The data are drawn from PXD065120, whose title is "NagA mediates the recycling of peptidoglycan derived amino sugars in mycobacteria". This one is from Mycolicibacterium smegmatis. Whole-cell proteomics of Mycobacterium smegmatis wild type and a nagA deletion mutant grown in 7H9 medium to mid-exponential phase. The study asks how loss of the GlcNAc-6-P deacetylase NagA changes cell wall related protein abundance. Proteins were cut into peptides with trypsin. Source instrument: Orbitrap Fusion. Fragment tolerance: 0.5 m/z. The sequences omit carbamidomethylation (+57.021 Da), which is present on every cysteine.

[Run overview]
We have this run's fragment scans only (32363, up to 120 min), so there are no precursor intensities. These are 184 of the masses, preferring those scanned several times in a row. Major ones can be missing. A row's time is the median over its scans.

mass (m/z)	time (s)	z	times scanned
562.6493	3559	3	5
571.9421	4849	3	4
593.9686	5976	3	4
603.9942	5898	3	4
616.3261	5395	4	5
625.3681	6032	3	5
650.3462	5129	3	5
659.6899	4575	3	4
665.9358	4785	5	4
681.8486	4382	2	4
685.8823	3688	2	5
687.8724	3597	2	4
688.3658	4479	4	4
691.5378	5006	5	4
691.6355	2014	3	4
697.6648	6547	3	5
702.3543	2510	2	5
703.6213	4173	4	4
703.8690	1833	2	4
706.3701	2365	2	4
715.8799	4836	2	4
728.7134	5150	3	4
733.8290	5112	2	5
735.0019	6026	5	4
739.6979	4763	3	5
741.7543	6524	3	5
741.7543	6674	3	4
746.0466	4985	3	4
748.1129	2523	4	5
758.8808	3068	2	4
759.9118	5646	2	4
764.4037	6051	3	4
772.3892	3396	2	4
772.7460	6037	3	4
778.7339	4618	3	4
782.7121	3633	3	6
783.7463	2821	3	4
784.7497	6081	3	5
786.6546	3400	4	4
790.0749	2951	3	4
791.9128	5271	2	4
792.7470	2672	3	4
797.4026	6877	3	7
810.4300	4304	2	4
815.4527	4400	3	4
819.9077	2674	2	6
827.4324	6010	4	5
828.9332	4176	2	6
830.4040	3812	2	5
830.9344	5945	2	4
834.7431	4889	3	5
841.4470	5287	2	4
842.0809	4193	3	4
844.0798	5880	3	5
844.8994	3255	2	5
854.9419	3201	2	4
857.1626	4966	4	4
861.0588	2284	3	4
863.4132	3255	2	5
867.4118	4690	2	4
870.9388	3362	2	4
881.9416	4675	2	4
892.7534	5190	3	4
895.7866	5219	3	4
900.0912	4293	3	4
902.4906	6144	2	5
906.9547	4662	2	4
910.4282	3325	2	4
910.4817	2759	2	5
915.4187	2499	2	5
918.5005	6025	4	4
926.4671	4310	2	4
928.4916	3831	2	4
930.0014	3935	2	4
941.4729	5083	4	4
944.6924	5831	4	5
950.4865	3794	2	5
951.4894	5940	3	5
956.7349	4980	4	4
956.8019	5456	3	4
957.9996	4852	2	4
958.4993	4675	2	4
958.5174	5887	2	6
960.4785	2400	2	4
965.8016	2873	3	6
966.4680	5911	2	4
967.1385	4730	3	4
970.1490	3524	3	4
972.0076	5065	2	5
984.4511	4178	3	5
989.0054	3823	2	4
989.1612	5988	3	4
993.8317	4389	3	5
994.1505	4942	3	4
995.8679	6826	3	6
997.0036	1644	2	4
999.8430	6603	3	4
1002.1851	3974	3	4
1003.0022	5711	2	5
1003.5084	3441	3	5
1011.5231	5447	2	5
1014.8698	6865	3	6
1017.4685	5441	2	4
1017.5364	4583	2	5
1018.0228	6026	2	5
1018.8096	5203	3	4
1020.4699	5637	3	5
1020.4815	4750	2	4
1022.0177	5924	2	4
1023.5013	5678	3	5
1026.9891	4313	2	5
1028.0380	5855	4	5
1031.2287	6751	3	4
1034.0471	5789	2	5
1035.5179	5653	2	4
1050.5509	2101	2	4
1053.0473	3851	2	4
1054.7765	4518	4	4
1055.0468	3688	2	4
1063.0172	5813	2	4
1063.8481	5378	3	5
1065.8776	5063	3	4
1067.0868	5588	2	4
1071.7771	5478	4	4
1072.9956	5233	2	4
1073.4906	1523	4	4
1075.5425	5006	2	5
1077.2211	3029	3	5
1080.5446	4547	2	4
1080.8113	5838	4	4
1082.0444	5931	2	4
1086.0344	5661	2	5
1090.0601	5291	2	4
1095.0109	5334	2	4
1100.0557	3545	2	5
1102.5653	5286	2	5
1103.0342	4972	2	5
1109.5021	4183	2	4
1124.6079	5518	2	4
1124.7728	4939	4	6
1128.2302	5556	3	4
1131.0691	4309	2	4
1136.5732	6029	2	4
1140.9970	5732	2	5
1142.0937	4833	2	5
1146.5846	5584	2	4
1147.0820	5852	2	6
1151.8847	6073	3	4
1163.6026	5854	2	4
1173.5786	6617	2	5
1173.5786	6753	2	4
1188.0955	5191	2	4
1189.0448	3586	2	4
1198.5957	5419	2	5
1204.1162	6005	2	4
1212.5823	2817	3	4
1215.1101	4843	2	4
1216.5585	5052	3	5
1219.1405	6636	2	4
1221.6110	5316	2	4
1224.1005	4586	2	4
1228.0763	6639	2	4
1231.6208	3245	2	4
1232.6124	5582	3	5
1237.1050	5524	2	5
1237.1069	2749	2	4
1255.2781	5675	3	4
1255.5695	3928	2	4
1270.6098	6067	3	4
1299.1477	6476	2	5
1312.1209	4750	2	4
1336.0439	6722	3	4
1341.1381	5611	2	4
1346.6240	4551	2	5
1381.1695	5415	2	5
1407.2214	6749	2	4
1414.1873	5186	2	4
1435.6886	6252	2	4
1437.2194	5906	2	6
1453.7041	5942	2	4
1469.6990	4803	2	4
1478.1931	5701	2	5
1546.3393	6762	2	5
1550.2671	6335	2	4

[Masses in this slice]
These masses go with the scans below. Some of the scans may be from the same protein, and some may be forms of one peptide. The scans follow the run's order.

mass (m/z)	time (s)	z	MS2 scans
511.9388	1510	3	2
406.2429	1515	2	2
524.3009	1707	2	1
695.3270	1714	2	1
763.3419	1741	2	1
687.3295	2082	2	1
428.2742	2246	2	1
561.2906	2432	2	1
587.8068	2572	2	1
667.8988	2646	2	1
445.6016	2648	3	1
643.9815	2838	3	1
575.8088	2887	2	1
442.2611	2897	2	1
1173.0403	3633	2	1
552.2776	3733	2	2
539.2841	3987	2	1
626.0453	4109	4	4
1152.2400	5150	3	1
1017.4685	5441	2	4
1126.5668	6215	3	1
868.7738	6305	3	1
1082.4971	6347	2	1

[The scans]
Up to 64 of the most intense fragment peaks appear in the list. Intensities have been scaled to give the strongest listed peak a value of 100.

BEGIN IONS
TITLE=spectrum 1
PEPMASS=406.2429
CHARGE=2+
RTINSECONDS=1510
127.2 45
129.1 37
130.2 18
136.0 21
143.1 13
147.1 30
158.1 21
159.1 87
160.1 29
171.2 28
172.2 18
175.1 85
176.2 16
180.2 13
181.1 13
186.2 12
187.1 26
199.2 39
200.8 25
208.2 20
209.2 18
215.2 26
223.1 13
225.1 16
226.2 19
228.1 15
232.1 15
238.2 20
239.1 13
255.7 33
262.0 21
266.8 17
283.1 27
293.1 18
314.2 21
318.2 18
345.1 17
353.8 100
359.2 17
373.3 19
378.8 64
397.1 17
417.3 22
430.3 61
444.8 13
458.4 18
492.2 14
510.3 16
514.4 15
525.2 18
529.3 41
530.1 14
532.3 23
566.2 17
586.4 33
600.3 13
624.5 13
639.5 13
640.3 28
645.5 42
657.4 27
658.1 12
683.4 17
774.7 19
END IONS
Assigned peaks: 158.1 (y1-NH3), 175.1 (y1), 208.2 (b2-H2O), 226.2 (b2), 228.1 (y2-H2O), 283.1 (b3), 359.2 (y3), 397.1 (parent-H2O++), 458.4 (y4), 529.3 (y5), 566.2 (b6), 586.4 (y6), 683.4 (y7)
Sequences that fit:
#1 QPGAVLAR	0.99

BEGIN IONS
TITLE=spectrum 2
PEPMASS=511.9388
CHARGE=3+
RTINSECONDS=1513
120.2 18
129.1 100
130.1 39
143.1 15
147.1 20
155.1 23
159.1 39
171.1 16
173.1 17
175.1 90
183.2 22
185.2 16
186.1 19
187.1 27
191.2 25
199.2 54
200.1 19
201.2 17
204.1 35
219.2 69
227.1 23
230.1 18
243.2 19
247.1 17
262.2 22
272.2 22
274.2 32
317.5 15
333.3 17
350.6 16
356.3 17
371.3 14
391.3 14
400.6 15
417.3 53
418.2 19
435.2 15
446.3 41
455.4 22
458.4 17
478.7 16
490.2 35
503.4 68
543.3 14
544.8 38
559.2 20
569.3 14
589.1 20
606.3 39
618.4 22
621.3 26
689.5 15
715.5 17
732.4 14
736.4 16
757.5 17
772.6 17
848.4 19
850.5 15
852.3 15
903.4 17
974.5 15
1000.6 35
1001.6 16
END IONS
Assigned peaks: 120.2 (F immonium), 129.1 (y1-H2O), 147.1 (y1), 183.2 (b2-NH3), 186.1 (y2-H2O), 204.1 (y2), 333.3 (y3), 446.3 (b4), 543.3 (b5-NH3), 544.8 (y10++), 903.4 (y8), 974.5 (y9)
Sequences that fit:
#1 KAFVNAELRDGEGK	0.99

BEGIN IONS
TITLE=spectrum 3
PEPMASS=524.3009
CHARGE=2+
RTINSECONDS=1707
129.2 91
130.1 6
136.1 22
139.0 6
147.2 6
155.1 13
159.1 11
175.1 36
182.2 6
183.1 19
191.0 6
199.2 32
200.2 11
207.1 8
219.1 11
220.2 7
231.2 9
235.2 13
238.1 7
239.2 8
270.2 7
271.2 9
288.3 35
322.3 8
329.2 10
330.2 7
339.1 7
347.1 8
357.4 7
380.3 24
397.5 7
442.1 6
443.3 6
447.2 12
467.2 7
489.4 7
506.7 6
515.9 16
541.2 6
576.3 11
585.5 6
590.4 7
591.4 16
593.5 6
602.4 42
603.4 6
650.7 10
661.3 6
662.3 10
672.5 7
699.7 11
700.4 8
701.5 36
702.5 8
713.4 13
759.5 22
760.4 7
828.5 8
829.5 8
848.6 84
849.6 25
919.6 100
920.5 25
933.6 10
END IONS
Assigned peaks: 175.1 (y1), 182.2 (b2-H2O), 183.1 (b2-NH3), 200.2 (b2), 270.2 (y2-H2O), 271.2 (y2-NH3), 288.3 (y2), 329.2 (b3-H2O), 602.4 (y5), 603.4 (y5 M+1), 701.5 (y6), 702.5 (y6 M+1), 848.6 (y7), 849.6 (y7 M+1), 919.6 (y8), 920.5 (y8 M+1)
Sequences that fit:
#1 KAFVNAELR	0.99

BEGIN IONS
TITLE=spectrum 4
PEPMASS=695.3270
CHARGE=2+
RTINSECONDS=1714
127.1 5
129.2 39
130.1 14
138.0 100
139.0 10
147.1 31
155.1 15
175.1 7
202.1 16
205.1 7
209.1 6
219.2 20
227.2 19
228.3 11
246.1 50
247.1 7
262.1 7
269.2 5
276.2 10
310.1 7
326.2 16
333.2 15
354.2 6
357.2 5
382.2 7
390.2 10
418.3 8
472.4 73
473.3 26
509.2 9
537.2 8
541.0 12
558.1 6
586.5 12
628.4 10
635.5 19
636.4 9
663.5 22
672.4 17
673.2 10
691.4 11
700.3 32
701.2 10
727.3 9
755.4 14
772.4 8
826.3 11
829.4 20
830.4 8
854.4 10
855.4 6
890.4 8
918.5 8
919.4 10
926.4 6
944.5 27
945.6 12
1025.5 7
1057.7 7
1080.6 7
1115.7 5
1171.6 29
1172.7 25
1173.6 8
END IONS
Assigned peaks: 129.2 (y1-H2O), 147.1 (y1), 202.1 (b2-NH3), 219.2 (b2), 246.1 (y2), 276.2 (b3), 333.2 (b4), 357.2 (y3-H2O), 418.3 (a5), 472.4 (y4), 473.3 (y4 M+1), 558.1 (y10++), 586.5 (y11++), 635.5 (y5), 636.4 (y5 M+1), 755.4 (b8), 772.4 (y6), 829.4 (y7), 830.4 (y7 M+1), 890.4 (a9), 918.5 (b9), 926.4 (y8-H2O), 944.5 (y8), 945.6 (y8 M+1), 1057.7 (y9), 1171.6 (y11), 1172.7 (y11 M+1)
Sequences that fit:
#1 AM[+15.9949]GGIDGHYPEVK	0.99

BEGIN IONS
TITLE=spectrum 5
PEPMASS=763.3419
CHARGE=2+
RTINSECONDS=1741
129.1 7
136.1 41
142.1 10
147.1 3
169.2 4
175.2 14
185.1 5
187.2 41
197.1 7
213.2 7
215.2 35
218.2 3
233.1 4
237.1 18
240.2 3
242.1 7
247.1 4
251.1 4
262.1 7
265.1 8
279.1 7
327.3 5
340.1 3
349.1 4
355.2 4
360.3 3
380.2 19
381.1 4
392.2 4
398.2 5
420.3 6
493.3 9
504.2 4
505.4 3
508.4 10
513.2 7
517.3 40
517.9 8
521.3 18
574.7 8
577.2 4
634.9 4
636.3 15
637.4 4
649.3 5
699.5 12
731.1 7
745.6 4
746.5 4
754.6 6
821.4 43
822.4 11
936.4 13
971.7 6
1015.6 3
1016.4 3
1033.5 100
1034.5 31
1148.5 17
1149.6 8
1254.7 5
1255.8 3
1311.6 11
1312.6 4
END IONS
Assigned peaks: 136.1 (Y immonium), 175.2 (y1), 187.2 (a2), 197.1 (b2-H2O), 215.2 (b2), 262.1 (y2), 349.1 (y3), 360.3 (b3-H2O), 420.3 (y4), 493.3 (b4), 508.4 (y10-H2O++), 517.3 (y10++), 521.3 (y5), 636.3 (y6), 637.4 (y6 M+1), 746.5 (y7-H2O), 821.4 (y8), 822.4 (y8 M+1), 936.4 (y9), 1015.6 (y10-H2O), 1033.5 (y10), 1034.5 (y10 M+1), 1148.5 (y11), 1149.6 (y11 M+1), 1311.6 (y12), 1312.6 (y12 M+1)
Sequences that fit:
#1 ITYDPDGQDTASSR	0.99

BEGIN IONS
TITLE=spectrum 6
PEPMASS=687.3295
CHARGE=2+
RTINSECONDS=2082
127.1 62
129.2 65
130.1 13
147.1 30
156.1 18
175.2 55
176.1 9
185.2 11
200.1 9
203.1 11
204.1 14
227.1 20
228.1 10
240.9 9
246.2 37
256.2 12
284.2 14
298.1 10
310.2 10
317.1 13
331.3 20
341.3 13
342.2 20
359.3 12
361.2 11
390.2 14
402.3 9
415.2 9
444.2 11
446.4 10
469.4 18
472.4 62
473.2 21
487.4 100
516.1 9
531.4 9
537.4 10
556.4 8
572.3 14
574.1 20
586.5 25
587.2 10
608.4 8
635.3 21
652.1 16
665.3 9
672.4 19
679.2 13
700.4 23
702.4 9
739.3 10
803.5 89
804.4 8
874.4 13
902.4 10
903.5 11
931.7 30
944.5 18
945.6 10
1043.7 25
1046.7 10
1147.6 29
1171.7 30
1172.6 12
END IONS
Relative to scan 4, this peptide measures about 15.99 Da lighter. Recurring here: that scan's y1, y2, y4, y5, y8, y11 and y11++. Shifted by that mass: scan 4's b2 to 203.1, b4 to 317.1, b8 to 739.3, b9 to 902.4.
Assigned peaks: 129.2 (y1-H2O), 147.1 (y1), 175.2 (a2), 203.1 (b2), 246.2 (y2), 317.1 (b4), 402.3 (a5), 415.2 (y7++), 472.4 (y4), 473.2 (y4 M+1), 586.5 (y11++), 635.3 (y5), 652.1 (y12++), 739.3 (b8), 874.4 (a9), 902.4 (b9), 944.5 (y8), 945.6 (y8 M+1), 1171.7 (y11), 1172.6 (y11 M+1)
Sequences that fit:
#1 AMGGIDGHYPEVK	0.99

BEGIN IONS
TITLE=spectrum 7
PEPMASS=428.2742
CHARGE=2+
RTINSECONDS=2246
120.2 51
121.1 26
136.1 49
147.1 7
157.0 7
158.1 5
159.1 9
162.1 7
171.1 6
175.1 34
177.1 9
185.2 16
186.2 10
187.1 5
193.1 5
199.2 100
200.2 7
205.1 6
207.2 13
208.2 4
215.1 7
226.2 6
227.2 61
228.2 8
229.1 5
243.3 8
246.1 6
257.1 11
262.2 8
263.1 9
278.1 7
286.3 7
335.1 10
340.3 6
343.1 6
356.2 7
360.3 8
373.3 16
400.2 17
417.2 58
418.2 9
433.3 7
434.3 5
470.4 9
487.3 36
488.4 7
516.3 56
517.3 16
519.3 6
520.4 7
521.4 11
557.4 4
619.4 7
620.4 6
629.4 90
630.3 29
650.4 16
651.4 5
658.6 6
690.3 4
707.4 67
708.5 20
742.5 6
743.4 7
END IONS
Assigned peaks: 175.1 (y1), 199.2 (a2), 227.2 (b2), 246.1 (y2), 286.3 (y3-NH3), 340.3 (b3), 360.3 (y4), 400.2 (y5-NH3), 417.2 (y5), 418.2 (y5 M+1), 516.3 (y6), 517.3 (y6 M+1), 629.4 (y7), 630.3 (y7 M+1), 742.5 (y8)
Sequences that fit:
#1 IILVGGGAR	0.99

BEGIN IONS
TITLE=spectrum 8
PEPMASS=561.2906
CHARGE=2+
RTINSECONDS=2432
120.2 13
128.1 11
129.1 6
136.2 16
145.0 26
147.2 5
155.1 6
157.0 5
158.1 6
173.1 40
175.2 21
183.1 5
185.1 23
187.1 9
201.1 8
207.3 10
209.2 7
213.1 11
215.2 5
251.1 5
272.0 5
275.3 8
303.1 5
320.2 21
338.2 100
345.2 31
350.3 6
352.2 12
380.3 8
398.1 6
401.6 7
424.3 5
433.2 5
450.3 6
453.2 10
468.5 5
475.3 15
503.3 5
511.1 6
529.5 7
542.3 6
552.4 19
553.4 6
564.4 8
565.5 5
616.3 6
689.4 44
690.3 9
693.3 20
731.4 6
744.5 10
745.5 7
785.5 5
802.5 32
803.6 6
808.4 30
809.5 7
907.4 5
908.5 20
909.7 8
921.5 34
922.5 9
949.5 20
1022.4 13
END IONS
Assigned peaks: 120.2 (F immonium), 136.2 (Y immonium), 145.0 (a2), 155.1 (b2-H2O), 158.1 (y1-NH3), 173.1 (b2), 175.2 (y1), 320.2 (b3), 338.2 (y2), 345.2 (y5++), 433.2 (b4), 453.2 (y3), 475.3 (y7++), 689.4 (y5), 690.3 (y5 M+1), 785.5 (y6-NH3), 802.5 (y6), 803.6 (y6 M+1), 949.5 (y7)
Sequences that fit:
#1 TAFLHVDYR	0.99

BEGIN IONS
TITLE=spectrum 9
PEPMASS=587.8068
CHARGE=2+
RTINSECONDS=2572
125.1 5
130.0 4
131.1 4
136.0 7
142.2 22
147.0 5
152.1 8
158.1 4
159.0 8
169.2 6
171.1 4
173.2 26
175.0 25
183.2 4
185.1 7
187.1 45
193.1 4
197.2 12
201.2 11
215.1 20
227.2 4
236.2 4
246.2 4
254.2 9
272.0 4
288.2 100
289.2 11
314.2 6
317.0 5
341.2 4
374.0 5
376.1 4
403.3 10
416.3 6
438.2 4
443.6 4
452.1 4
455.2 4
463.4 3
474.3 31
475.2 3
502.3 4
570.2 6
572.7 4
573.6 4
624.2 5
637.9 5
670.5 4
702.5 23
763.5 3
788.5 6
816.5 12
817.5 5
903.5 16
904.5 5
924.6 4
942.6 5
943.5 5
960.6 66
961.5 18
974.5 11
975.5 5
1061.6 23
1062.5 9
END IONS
Assigned peaks: 158.1 (y1-NH3), 175.0 (y1), 187.1 (a2), 197.2 (b2-H2O), 215.1 (b2), 254.2 (b3-H2O), 288.2 (y2), 341.2 (b4-H2O), 403.3 (y3), 455.2 (b5-H2O), 474.3 (y4), 475.2 (y4 M+1), 702.5 (y6), 816.5 (y7), 817.5 (y7 M+1), 903.5 (y8), 904.5 (y8 M+1), 942.6 (y9-H2O), 943.5 (y9-NH3), 960.6 (y9), 961.5 (y9 M+1), 1061.6 (y10), 1062.5 (y10 M+1)
Sequences that fit:
#1 LTGSNDLADLR	0.99

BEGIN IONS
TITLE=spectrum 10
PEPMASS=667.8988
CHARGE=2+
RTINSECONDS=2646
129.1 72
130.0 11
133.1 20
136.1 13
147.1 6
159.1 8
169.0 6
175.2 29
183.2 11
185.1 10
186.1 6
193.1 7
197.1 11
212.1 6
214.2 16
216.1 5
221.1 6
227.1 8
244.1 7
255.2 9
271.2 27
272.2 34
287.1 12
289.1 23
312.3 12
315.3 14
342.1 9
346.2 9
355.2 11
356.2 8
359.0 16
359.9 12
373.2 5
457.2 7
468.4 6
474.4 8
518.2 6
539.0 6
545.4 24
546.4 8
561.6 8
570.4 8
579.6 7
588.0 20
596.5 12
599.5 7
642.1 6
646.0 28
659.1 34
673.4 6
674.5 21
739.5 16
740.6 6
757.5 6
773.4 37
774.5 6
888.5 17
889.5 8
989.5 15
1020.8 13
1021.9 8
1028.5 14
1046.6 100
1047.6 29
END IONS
Assigned peaks: 175.2 (y1), 197.1 (b2-NH3), 214.2 (b2), 255.2 (y2-NH3), 272.2 (y2), 287.1 (a3), 312.3 (y3-NH3), 315.3 (b3), 561.6 (y11++), 596.5 (b6), 659.1 (parent-H2O++), 739.5 (y7), 740.6 (y7 M+1), 1020.8 (y10), 1021.9 (y10 M+1), 1046.6 (b11-NH3), 1047.6 (b11-NH3 M+1)
Sequences that fit:
#1 GRTPALPTVLGPR	0.99

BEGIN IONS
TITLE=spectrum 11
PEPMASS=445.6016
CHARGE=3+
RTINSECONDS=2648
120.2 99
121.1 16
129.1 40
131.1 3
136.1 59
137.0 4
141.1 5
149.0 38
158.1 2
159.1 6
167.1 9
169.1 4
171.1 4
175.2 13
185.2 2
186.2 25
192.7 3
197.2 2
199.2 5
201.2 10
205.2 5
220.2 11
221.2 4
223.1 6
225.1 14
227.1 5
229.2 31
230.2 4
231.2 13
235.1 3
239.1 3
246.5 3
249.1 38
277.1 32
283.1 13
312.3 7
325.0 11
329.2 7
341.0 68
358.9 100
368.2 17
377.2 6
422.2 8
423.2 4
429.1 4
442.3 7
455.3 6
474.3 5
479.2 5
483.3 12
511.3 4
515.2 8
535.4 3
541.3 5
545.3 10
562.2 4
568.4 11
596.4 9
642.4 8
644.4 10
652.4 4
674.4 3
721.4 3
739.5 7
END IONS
The same neutral mass as scan 10, at another charge and at about the same time. Shared peaks include scan 10's b6, y1 and y7.
Assigned peaks: 175.2 (y1), 186.2 (a2), 197.2 (b2-NH3), 329.2 (y3), 442.3 (y4), 483.3 (b5), 541.3 (y5), 596.4 (b6), 642.4 (y6), 739.5 (y7)
Sequences that fit:
#1 GRTPALPTVLGPR	0.90

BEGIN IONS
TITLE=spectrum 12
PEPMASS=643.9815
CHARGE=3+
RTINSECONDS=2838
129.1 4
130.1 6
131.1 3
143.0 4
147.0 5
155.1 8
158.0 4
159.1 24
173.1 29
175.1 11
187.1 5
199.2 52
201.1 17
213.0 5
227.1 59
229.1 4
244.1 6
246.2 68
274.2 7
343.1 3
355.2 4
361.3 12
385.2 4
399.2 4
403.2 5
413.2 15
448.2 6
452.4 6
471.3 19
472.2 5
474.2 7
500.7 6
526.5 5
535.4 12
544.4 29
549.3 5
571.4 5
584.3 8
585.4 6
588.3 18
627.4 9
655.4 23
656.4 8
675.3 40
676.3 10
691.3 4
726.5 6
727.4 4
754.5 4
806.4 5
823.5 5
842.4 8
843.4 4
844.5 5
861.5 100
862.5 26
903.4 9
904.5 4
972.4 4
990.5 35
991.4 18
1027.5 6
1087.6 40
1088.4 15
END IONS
Assigned peaks: 130.1 (y1-NH3), 147.0 (y1), 159.1 (W immonium), 244.1 (y2-H2O), 448.2 (y3), 452.4 (y8++), 471.3 (b4), 472.2 (b4 M+1), 549.3 (y4), 584.3 (b5), 627.4 (a6), 655.4 (b6), 656.4 (b6 M+1), 754.5 (b7), 806.4 (y7), 823.5 (b8-H2O), 903.4 (y8), 904.5 (y8 M+1), 1027.5 (b10)
Sequences that fit:
#1 RAQDLAVSADPDAATWDK	0.99

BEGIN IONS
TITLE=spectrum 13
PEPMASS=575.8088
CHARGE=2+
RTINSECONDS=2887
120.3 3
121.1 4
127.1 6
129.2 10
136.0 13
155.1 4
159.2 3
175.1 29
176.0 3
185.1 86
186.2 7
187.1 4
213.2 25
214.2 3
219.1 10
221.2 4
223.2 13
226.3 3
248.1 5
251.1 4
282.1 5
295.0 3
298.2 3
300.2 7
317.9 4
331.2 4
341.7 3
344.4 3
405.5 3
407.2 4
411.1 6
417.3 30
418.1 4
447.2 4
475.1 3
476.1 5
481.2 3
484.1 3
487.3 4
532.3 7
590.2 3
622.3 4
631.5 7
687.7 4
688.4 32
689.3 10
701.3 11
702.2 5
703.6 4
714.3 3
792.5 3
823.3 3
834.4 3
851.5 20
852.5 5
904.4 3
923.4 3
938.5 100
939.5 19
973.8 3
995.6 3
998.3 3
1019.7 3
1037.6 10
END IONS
Assigned peaks: 136.0 (Y immonium), 175.1 (y1), 185.1 (a2), 213.2 (b2), 282.1 (b3-H2O), 300.2 (b3), 417.3 (y3), 418.1 (y3 M+1), 532.3 (y4), 631.5 (y5), 688.4 (y6), 689.3 (y6 M+1), 851.5 (y7), 852.5 (y7 M+1), 938.5 (y8), 939.5 (y8 M+1), 1037.6 (y9)
Sequences that fit:
#1 IVSYGVDIER	0.99

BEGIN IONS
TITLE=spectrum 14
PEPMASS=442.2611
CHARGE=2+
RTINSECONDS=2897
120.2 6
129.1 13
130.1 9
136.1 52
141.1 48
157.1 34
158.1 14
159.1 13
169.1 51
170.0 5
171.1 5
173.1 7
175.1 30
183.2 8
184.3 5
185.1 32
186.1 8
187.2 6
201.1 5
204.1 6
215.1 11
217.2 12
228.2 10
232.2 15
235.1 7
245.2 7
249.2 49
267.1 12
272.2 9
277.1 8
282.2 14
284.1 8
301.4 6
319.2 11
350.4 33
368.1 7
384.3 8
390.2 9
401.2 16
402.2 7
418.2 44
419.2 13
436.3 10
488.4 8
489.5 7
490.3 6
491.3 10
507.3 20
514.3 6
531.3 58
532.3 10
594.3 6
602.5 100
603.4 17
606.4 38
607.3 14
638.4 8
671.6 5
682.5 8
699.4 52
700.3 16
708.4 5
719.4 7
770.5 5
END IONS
Assigned peaks: 157.1 (a2), 159.1 (W immonium), 175.1 (y1), 185.1 (b2), 215.1 (y2-NH3), 232.2 (y2), 282.2 (b3), 350.4 (y6++), 401.2 (y3-NH3), 418.2 (y3), 419.2 (y3 M+1), 514.3 (y4-NH3), 531.3 (y4), 532.3 (y4 M+1), 602.5 (y5), 603.4 (y5 M+1), 682.5 (y6-NH3), 699.4 (y6), 700.3 (y6 M+1), 770.5 (y7)
Sequences that fit:
#1 IAPAIWGR	0.99

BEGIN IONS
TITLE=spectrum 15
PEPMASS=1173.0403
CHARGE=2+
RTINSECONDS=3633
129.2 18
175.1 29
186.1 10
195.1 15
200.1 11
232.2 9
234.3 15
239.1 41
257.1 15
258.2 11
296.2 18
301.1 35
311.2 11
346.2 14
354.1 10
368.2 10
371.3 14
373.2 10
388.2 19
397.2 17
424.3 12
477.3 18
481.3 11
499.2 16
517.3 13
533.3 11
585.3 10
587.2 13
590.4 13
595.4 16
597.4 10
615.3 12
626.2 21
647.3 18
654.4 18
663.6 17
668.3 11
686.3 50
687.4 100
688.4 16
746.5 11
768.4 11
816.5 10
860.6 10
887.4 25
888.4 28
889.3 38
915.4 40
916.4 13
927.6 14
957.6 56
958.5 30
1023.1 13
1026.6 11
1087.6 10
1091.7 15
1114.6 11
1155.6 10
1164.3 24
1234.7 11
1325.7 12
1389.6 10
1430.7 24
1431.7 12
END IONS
Assigned peaks: 175.1 (y1), 232.2 (y2), 301.1 (b2), 388.2 (b3), 499.2 (b4-H2O), 517.3 (b4), 533.3 (y5), 590.4 (y6), 626.2 (a5), 654.4 (b5), 687.4 (y7), 688.4 (y7 M+1), 768.4 (b7), 816.5 (y8), 887.4 (y9), 915.4 (b8), 916.4 (b8 M+1), 958.5 (y10), 1023.1 (y20++), 1087.6 (y11), 1091.7 (y21++), 1164.3 (parent-H2O++), 1234.7 (y12), 1430.7 (y14), 1431.7 (y14 M+1)
Sequences that fit:
#1 YHSEHGGFPVFEAAEPGPGFGR	0.99

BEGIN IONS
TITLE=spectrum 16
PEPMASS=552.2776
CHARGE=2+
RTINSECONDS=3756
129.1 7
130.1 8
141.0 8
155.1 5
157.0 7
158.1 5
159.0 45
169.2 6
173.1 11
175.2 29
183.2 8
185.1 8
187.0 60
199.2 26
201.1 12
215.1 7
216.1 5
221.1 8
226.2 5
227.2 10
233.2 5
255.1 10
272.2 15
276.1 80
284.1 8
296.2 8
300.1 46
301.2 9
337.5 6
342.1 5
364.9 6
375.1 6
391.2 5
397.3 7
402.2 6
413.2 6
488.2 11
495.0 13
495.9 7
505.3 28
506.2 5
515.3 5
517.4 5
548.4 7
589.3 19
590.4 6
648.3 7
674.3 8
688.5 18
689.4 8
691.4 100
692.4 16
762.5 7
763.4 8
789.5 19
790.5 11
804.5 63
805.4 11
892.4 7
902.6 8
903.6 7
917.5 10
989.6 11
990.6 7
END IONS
Assigned peaks: 157.0 (y1-H2O), 169.2 (b2-H2O), 175.2 (y1), 187.0 (b2), 272.2 (a3), 276.1 (y2), 300.1 (b3), 391.2 (y3), 413.2 (b4), 488.2 (y4-NH3), 495.0 (y8++), 505.3 (y4), 506.2 (y4 M+1), 674.3 (y5-NH3), 691.4 (y5), 692.4 (y5 M+1), 804.5 (y6), 805.4 (y6 M+1), 917.5 (y7)
Sequences that fit:
#1 DALLWNDTR	0.99

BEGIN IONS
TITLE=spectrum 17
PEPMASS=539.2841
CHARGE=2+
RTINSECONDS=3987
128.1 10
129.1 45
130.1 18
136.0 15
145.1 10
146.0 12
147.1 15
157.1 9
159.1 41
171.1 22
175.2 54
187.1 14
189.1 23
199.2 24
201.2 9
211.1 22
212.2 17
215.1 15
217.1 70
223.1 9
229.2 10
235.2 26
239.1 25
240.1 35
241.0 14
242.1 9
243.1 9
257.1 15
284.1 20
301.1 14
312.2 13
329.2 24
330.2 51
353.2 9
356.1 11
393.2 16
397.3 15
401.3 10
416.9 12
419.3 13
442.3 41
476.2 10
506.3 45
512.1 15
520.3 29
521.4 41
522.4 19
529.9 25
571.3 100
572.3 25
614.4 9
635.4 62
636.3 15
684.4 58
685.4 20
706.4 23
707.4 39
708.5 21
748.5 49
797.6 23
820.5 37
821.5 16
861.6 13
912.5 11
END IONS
Assigned peaks: 157.1 (y1-H2O), 175.2 (y1), 189.1 (a2), 217.1 (b2), 312.2 (b3-H2O), 330.2 (b3), 393.2 (y3), 506.3 (y4), 635.4 (y5), 636.3 (y5 M+1), 748.5 (y6), 861.6 (y7)
Sequences that fit:
#1 TDLLELAM[+15.9949]R	0.99

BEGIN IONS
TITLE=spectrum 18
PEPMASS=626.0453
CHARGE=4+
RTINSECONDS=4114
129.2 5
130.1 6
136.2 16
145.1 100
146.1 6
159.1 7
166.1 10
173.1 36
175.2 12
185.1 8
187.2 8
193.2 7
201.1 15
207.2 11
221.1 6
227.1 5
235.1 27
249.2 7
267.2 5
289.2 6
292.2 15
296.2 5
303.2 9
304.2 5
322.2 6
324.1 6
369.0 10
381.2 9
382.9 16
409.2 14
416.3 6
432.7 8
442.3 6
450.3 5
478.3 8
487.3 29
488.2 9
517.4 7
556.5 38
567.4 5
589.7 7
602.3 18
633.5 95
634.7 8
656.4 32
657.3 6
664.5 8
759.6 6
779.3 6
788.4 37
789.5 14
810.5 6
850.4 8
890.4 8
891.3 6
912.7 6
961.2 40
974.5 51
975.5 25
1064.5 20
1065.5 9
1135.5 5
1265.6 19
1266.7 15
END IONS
Assigned peaks: 145.1 (a2), 159.1 (W immonium), 173.1 (b2), 175.2 (y1), 303.2 (y2), 416.3 (y3), 487.3 (y4), 488.2 (y4 M+1), 556.5 (y8++), 602.3 (y5), 633.5 (y10++), 788.4 (y6), 789.5 (y6 M+1), 912.7 (y16++), 961.2 (y17++), 974.5 (y7), 975.5 (y7 M+1), 1265.6 (y10), 1266.7 (y10 M+1)
Sequences that fit:
#1 TASSPHPGGTEVDPGHWWDALQR	0.99

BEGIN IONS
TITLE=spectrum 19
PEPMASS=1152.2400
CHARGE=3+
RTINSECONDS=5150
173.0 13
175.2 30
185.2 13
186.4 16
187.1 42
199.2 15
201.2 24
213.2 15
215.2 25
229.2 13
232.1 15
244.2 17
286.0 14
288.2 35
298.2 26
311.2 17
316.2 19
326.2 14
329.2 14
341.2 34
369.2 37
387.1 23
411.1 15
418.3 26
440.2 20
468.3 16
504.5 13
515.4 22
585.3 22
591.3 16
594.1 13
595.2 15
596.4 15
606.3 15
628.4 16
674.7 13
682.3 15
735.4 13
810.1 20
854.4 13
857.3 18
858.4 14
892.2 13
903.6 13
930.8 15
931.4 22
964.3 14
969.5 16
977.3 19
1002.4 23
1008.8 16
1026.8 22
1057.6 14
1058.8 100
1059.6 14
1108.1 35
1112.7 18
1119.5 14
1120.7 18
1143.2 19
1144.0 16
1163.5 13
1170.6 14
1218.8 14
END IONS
Assigned peaks: 175.2 (y1), 187.1 (a2), 215.2 (b2), 288.2 (a3), 298.2 (b3-H2O), 316.2 (b3), 369.2 (b4-H2O), 468.3 (b5-H2O), 628.4 (y6-NH3), 1057.6 (y20++), 1119.5 (y10), 1218.8 (y11)
Sequences that fit:
#1 TITAVGGLDDVEAVSVGAQQHGMVCLNSSGQVVR	0.90

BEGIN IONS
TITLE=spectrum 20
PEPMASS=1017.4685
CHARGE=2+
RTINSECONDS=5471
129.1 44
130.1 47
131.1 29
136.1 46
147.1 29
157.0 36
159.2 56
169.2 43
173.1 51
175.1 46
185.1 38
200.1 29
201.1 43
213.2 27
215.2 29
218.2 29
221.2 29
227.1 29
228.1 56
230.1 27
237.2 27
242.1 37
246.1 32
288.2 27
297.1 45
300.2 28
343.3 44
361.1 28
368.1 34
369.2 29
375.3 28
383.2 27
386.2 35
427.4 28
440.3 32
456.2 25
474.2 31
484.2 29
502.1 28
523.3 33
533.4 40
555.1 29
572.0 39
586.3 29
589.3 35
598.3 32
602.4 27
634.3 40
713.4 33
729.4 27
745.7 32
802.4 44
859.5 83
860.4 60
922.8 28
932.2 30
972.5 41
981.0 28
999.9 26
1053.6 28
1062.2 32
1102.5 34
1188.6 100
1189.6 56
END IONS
Assigned peaks: 129.1 (y1-H2O), 147.1 (y1), 200.1 (y2-H2O), 218.2 (y2 or a3), 228.1 (b3-H2O), 246.1 (b3), 386.2 (b5-H2O or y3-H2O), 533.4 (y4), 634.3 (b7), 729.4 (b8-H2O), 802.4 (y7), 859.5 (y8), 972.5 (y9), 1188.6 (y11), 1189.6 (y11 M+1)
Sequences that fit:
#1 SASSADDLVSELGGPDEWAK	0.99

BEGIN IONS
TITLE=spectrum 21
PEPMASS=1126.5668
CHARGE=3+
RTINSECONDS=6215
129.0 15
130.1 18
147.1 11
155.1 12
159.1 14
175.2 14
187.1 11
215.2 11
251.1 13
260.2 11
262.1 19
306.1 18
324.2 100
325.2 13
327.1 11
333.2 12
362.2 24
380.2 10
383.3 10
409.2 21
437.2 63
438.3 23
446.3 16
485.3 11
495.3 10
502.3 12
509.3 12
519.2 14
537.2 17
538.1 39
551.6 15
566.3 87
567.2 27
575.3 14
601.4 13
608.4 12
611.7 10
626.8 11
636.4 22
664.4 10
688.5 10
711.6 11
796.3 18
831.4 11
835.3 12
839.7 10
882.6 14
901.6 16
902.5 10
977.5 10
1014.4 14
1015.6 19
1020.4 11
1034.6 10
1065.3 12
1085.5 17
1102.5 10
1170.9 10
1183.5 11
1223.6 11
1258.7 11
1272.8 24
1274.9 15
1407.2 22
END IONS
Assigned peaks: 129.0 (y1-H2O), 130.1 (y1-NH3), 147.1 (y1), 159.1 (a2), 187.1 (b2), 262.1 (y2), 306.1 (b3-H2O), 324.2 (b3), 333.2 (y3), 380.2 (y7++), 437.2 (b4), 438.3 (b4 M+1), 446.3 (y4), 495.3 (b10++), 538.1 (a5), 566.3 (b5), 567.2 (b5 M+1), 575.3 (y5), 601.4 (b12++), 688.5 (y6), 835.3 (b8), 839.7 (y17++), 901.6 (y9), 902.5 (y9 M+1), 1014.4 (y10 or b21++), 1085.5 (y11), 1102.5 (b11), 1183.5 (b12-H2O), 1274.9 (b26++), 1407.2 (y29++)
Sequences that fit:
#1 GEHLEPGDGPIVVGIDDSPAAEHALAAALELADK	0.99

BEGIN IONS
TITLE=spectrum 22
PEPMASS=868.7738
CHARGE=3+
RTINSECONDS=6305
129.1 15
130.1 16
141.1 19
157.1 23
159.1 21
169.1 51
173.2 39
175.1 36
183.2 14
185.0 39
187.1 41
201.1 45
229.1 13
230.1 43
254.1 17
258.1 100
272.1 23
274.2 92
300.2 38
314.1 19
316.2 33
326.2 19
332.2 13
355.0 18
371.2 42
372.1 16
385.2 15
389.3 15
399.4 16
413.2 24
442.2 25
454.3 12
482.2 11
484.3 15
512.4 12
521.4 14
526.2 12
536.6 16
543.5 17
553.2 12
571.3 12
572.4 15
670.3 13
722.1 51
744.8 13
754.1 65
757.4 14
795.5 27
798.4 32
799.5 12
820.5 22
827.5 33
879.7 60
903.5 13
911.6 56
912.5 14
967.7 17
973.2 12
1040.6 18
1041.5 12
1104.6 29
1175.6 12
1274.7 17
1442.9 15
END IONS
Assigned peaks: 157.1 (y1-H2O), 159.1 (W immonium), 175.1 (y1), 230.1 (a2), 258.1 (b2), 274.2 (y2), 371.2 (b3), 389.3 (y3), 442.2 (b4), 484.3 (y8++), 553.2 (b5-H2O or y9++), 571.3 (b5), 670.3 (b6), 722.1 (y19+++), 754.1 (y13++), 820.5 (y7), 827.5 (y14++), 911.6 (y16++), 1104.6 (y9), 1175.6 (y10)
Sequences that fit:
#1 AWLAEVLPAFPAYAHM[+15.9949]LGNFDVR	0.99

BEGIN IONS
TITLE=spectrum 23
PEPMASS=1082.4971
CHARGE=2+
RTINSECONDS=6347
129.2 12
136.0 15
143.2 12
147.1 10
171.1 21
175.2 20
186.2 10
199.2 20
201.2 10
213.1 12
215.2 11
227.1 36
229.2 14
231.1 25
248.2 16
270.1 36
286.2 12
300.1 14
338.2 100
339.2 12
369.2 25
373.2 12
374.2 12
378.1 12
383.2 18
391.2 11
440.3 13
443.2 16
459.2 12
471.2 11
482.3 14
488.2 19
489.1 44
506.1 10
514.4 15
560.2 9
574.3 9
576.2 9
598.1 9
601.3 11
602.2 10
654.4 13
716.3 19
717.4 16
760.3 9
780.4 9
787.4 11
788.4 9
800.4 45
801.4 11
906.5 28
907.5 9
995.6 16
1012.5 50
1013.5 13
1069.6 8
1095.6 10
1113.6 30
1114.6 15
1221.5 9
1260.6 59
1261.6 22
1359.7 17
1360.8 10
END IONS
Assigned peaks: 136.0 (Y immonium), 175.2 (y1), 248.2 (a2), 338.2 (y2), 373.2 (b3-H2O), 374.2 (b3-NH3), 391.2 (b3), 488.2 (b4-H2O), 489.1 (b4-NH3), 506.1 (b4), 601.3 (b5-H2O), 716.3 (b6-H2O), 787.4 (b7-H2O), 800.4 (y6), 801.4 (y6 M+1), 1012.5 (y8), 1013.5 (y8 M+1), 1113.6 (y9), 1114.6 (y9 M+1), 1260.6 (y10), 1261.6 (y10 M+1), 1359.7 (y11), 1360.8 (y11 M+1)
Sequences that fit:
#1 QFDDLDAVFTPDAYIDYR	0.99

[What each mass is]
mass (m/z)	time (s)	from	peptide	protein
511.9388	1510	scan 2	KAFVNAELRDGEGK	Acyl-coenzyme A thioesterase THEM4 (A0QQH8)
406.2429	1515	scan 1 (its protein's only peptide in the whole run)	QPGAVLAR	ydiU (rests on one peptide)
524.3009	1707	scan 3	KAFVNAELR	Acyl-coenzyme A thioesterase THEM4 (A0QQH8)
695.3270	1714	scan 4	AM[+15.9949]GGIDGHYPEVK	SnoaL-like domain-containing protein (I7G6J1)
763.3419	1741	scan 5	ITYDPDGQDTASSR	SnoaL-like domain-containing protein (I7G6J1)
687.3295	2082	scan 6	AMGGIDGHYPEVK	SnoaL-like domain-containing protein (I7G6J1)
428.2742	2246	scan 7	IILVGGGAR	xylB
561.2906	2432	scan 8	TAFLHVDYR	Acyl-coenzyme A thioesterase THEM4 (A0QQH8)
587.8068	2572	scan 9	LTGSNDLADLR	xylB
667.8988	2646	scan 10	GRTPALPTVLGPR	xylB
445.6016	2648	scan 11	GRTPALPTVLGPR	xylB
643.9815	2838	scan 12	RAQDLAVSADPDAATWDK	Acyl-coenzyme A thioesterase THEM4 (A0QQH8)
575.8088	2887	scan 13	IVSYGVDIER	xylB
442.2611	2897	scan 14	IAPAIWGR	xylB
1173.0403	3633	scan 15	YHSEHGGFPVFEAAEPGPGFGR	Acyl-coenzyme A thioesterase THEM4 (A0QQH8)
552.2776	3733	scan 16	DALLWNDTR	xylB
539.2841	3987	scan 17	TDLLELAM[+15.9949]R	xylB
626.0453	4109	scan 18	TASSPHPGGTEVDPGHWWDALQR	xylB
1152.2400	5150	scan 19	TITAVGGLDDVEAVSVGAQQHGMVCLNSSGQVVR	xylB
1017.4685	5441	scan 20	SASSADDLVSELGGPDEWAK	xylB
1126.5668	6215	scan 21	GEHLEPGDGPIVVGIDDSPAAEHALAAALELADK	Universal stress protein family protein (A0R478)
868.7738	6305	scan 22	AWLAEVLPAFPAYAHM[+15.9949]LGNFDVR	SnoaL-like domain-containing protein (I7G6J1)
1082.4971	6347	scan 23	QFDDLDAVFTPDAYIDYR	SnoaL-like domain-containing protein (I7G6J1)

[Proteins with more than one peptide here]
- Scans 2, 3, 8, 12 and 15: 5 peptides of Acyl-coenzyme A thioesterase THEM4 (MSMEG_0760, A0QQH8). These scans cover residues 16-37, 44-61, 156-164 and 186-199 of its 216 residues.
- Scans 4, 5, 6, 22 and 23: 4 peptides of SnoaL-like domain-containing protein (MSMEI_2373, I7G6J1). These scans cover residues 33-100 of its 149 residues.
- Scans 7, 9, 10, 11, 13, 14, 16, 17, 18, 19 and 20: 10 peptides of Xylulose kinase (xylB, I7G1I7). These scans cover residues 29-114, 157-167, 188-209, 371-389 and 396-403 of its 465 residues.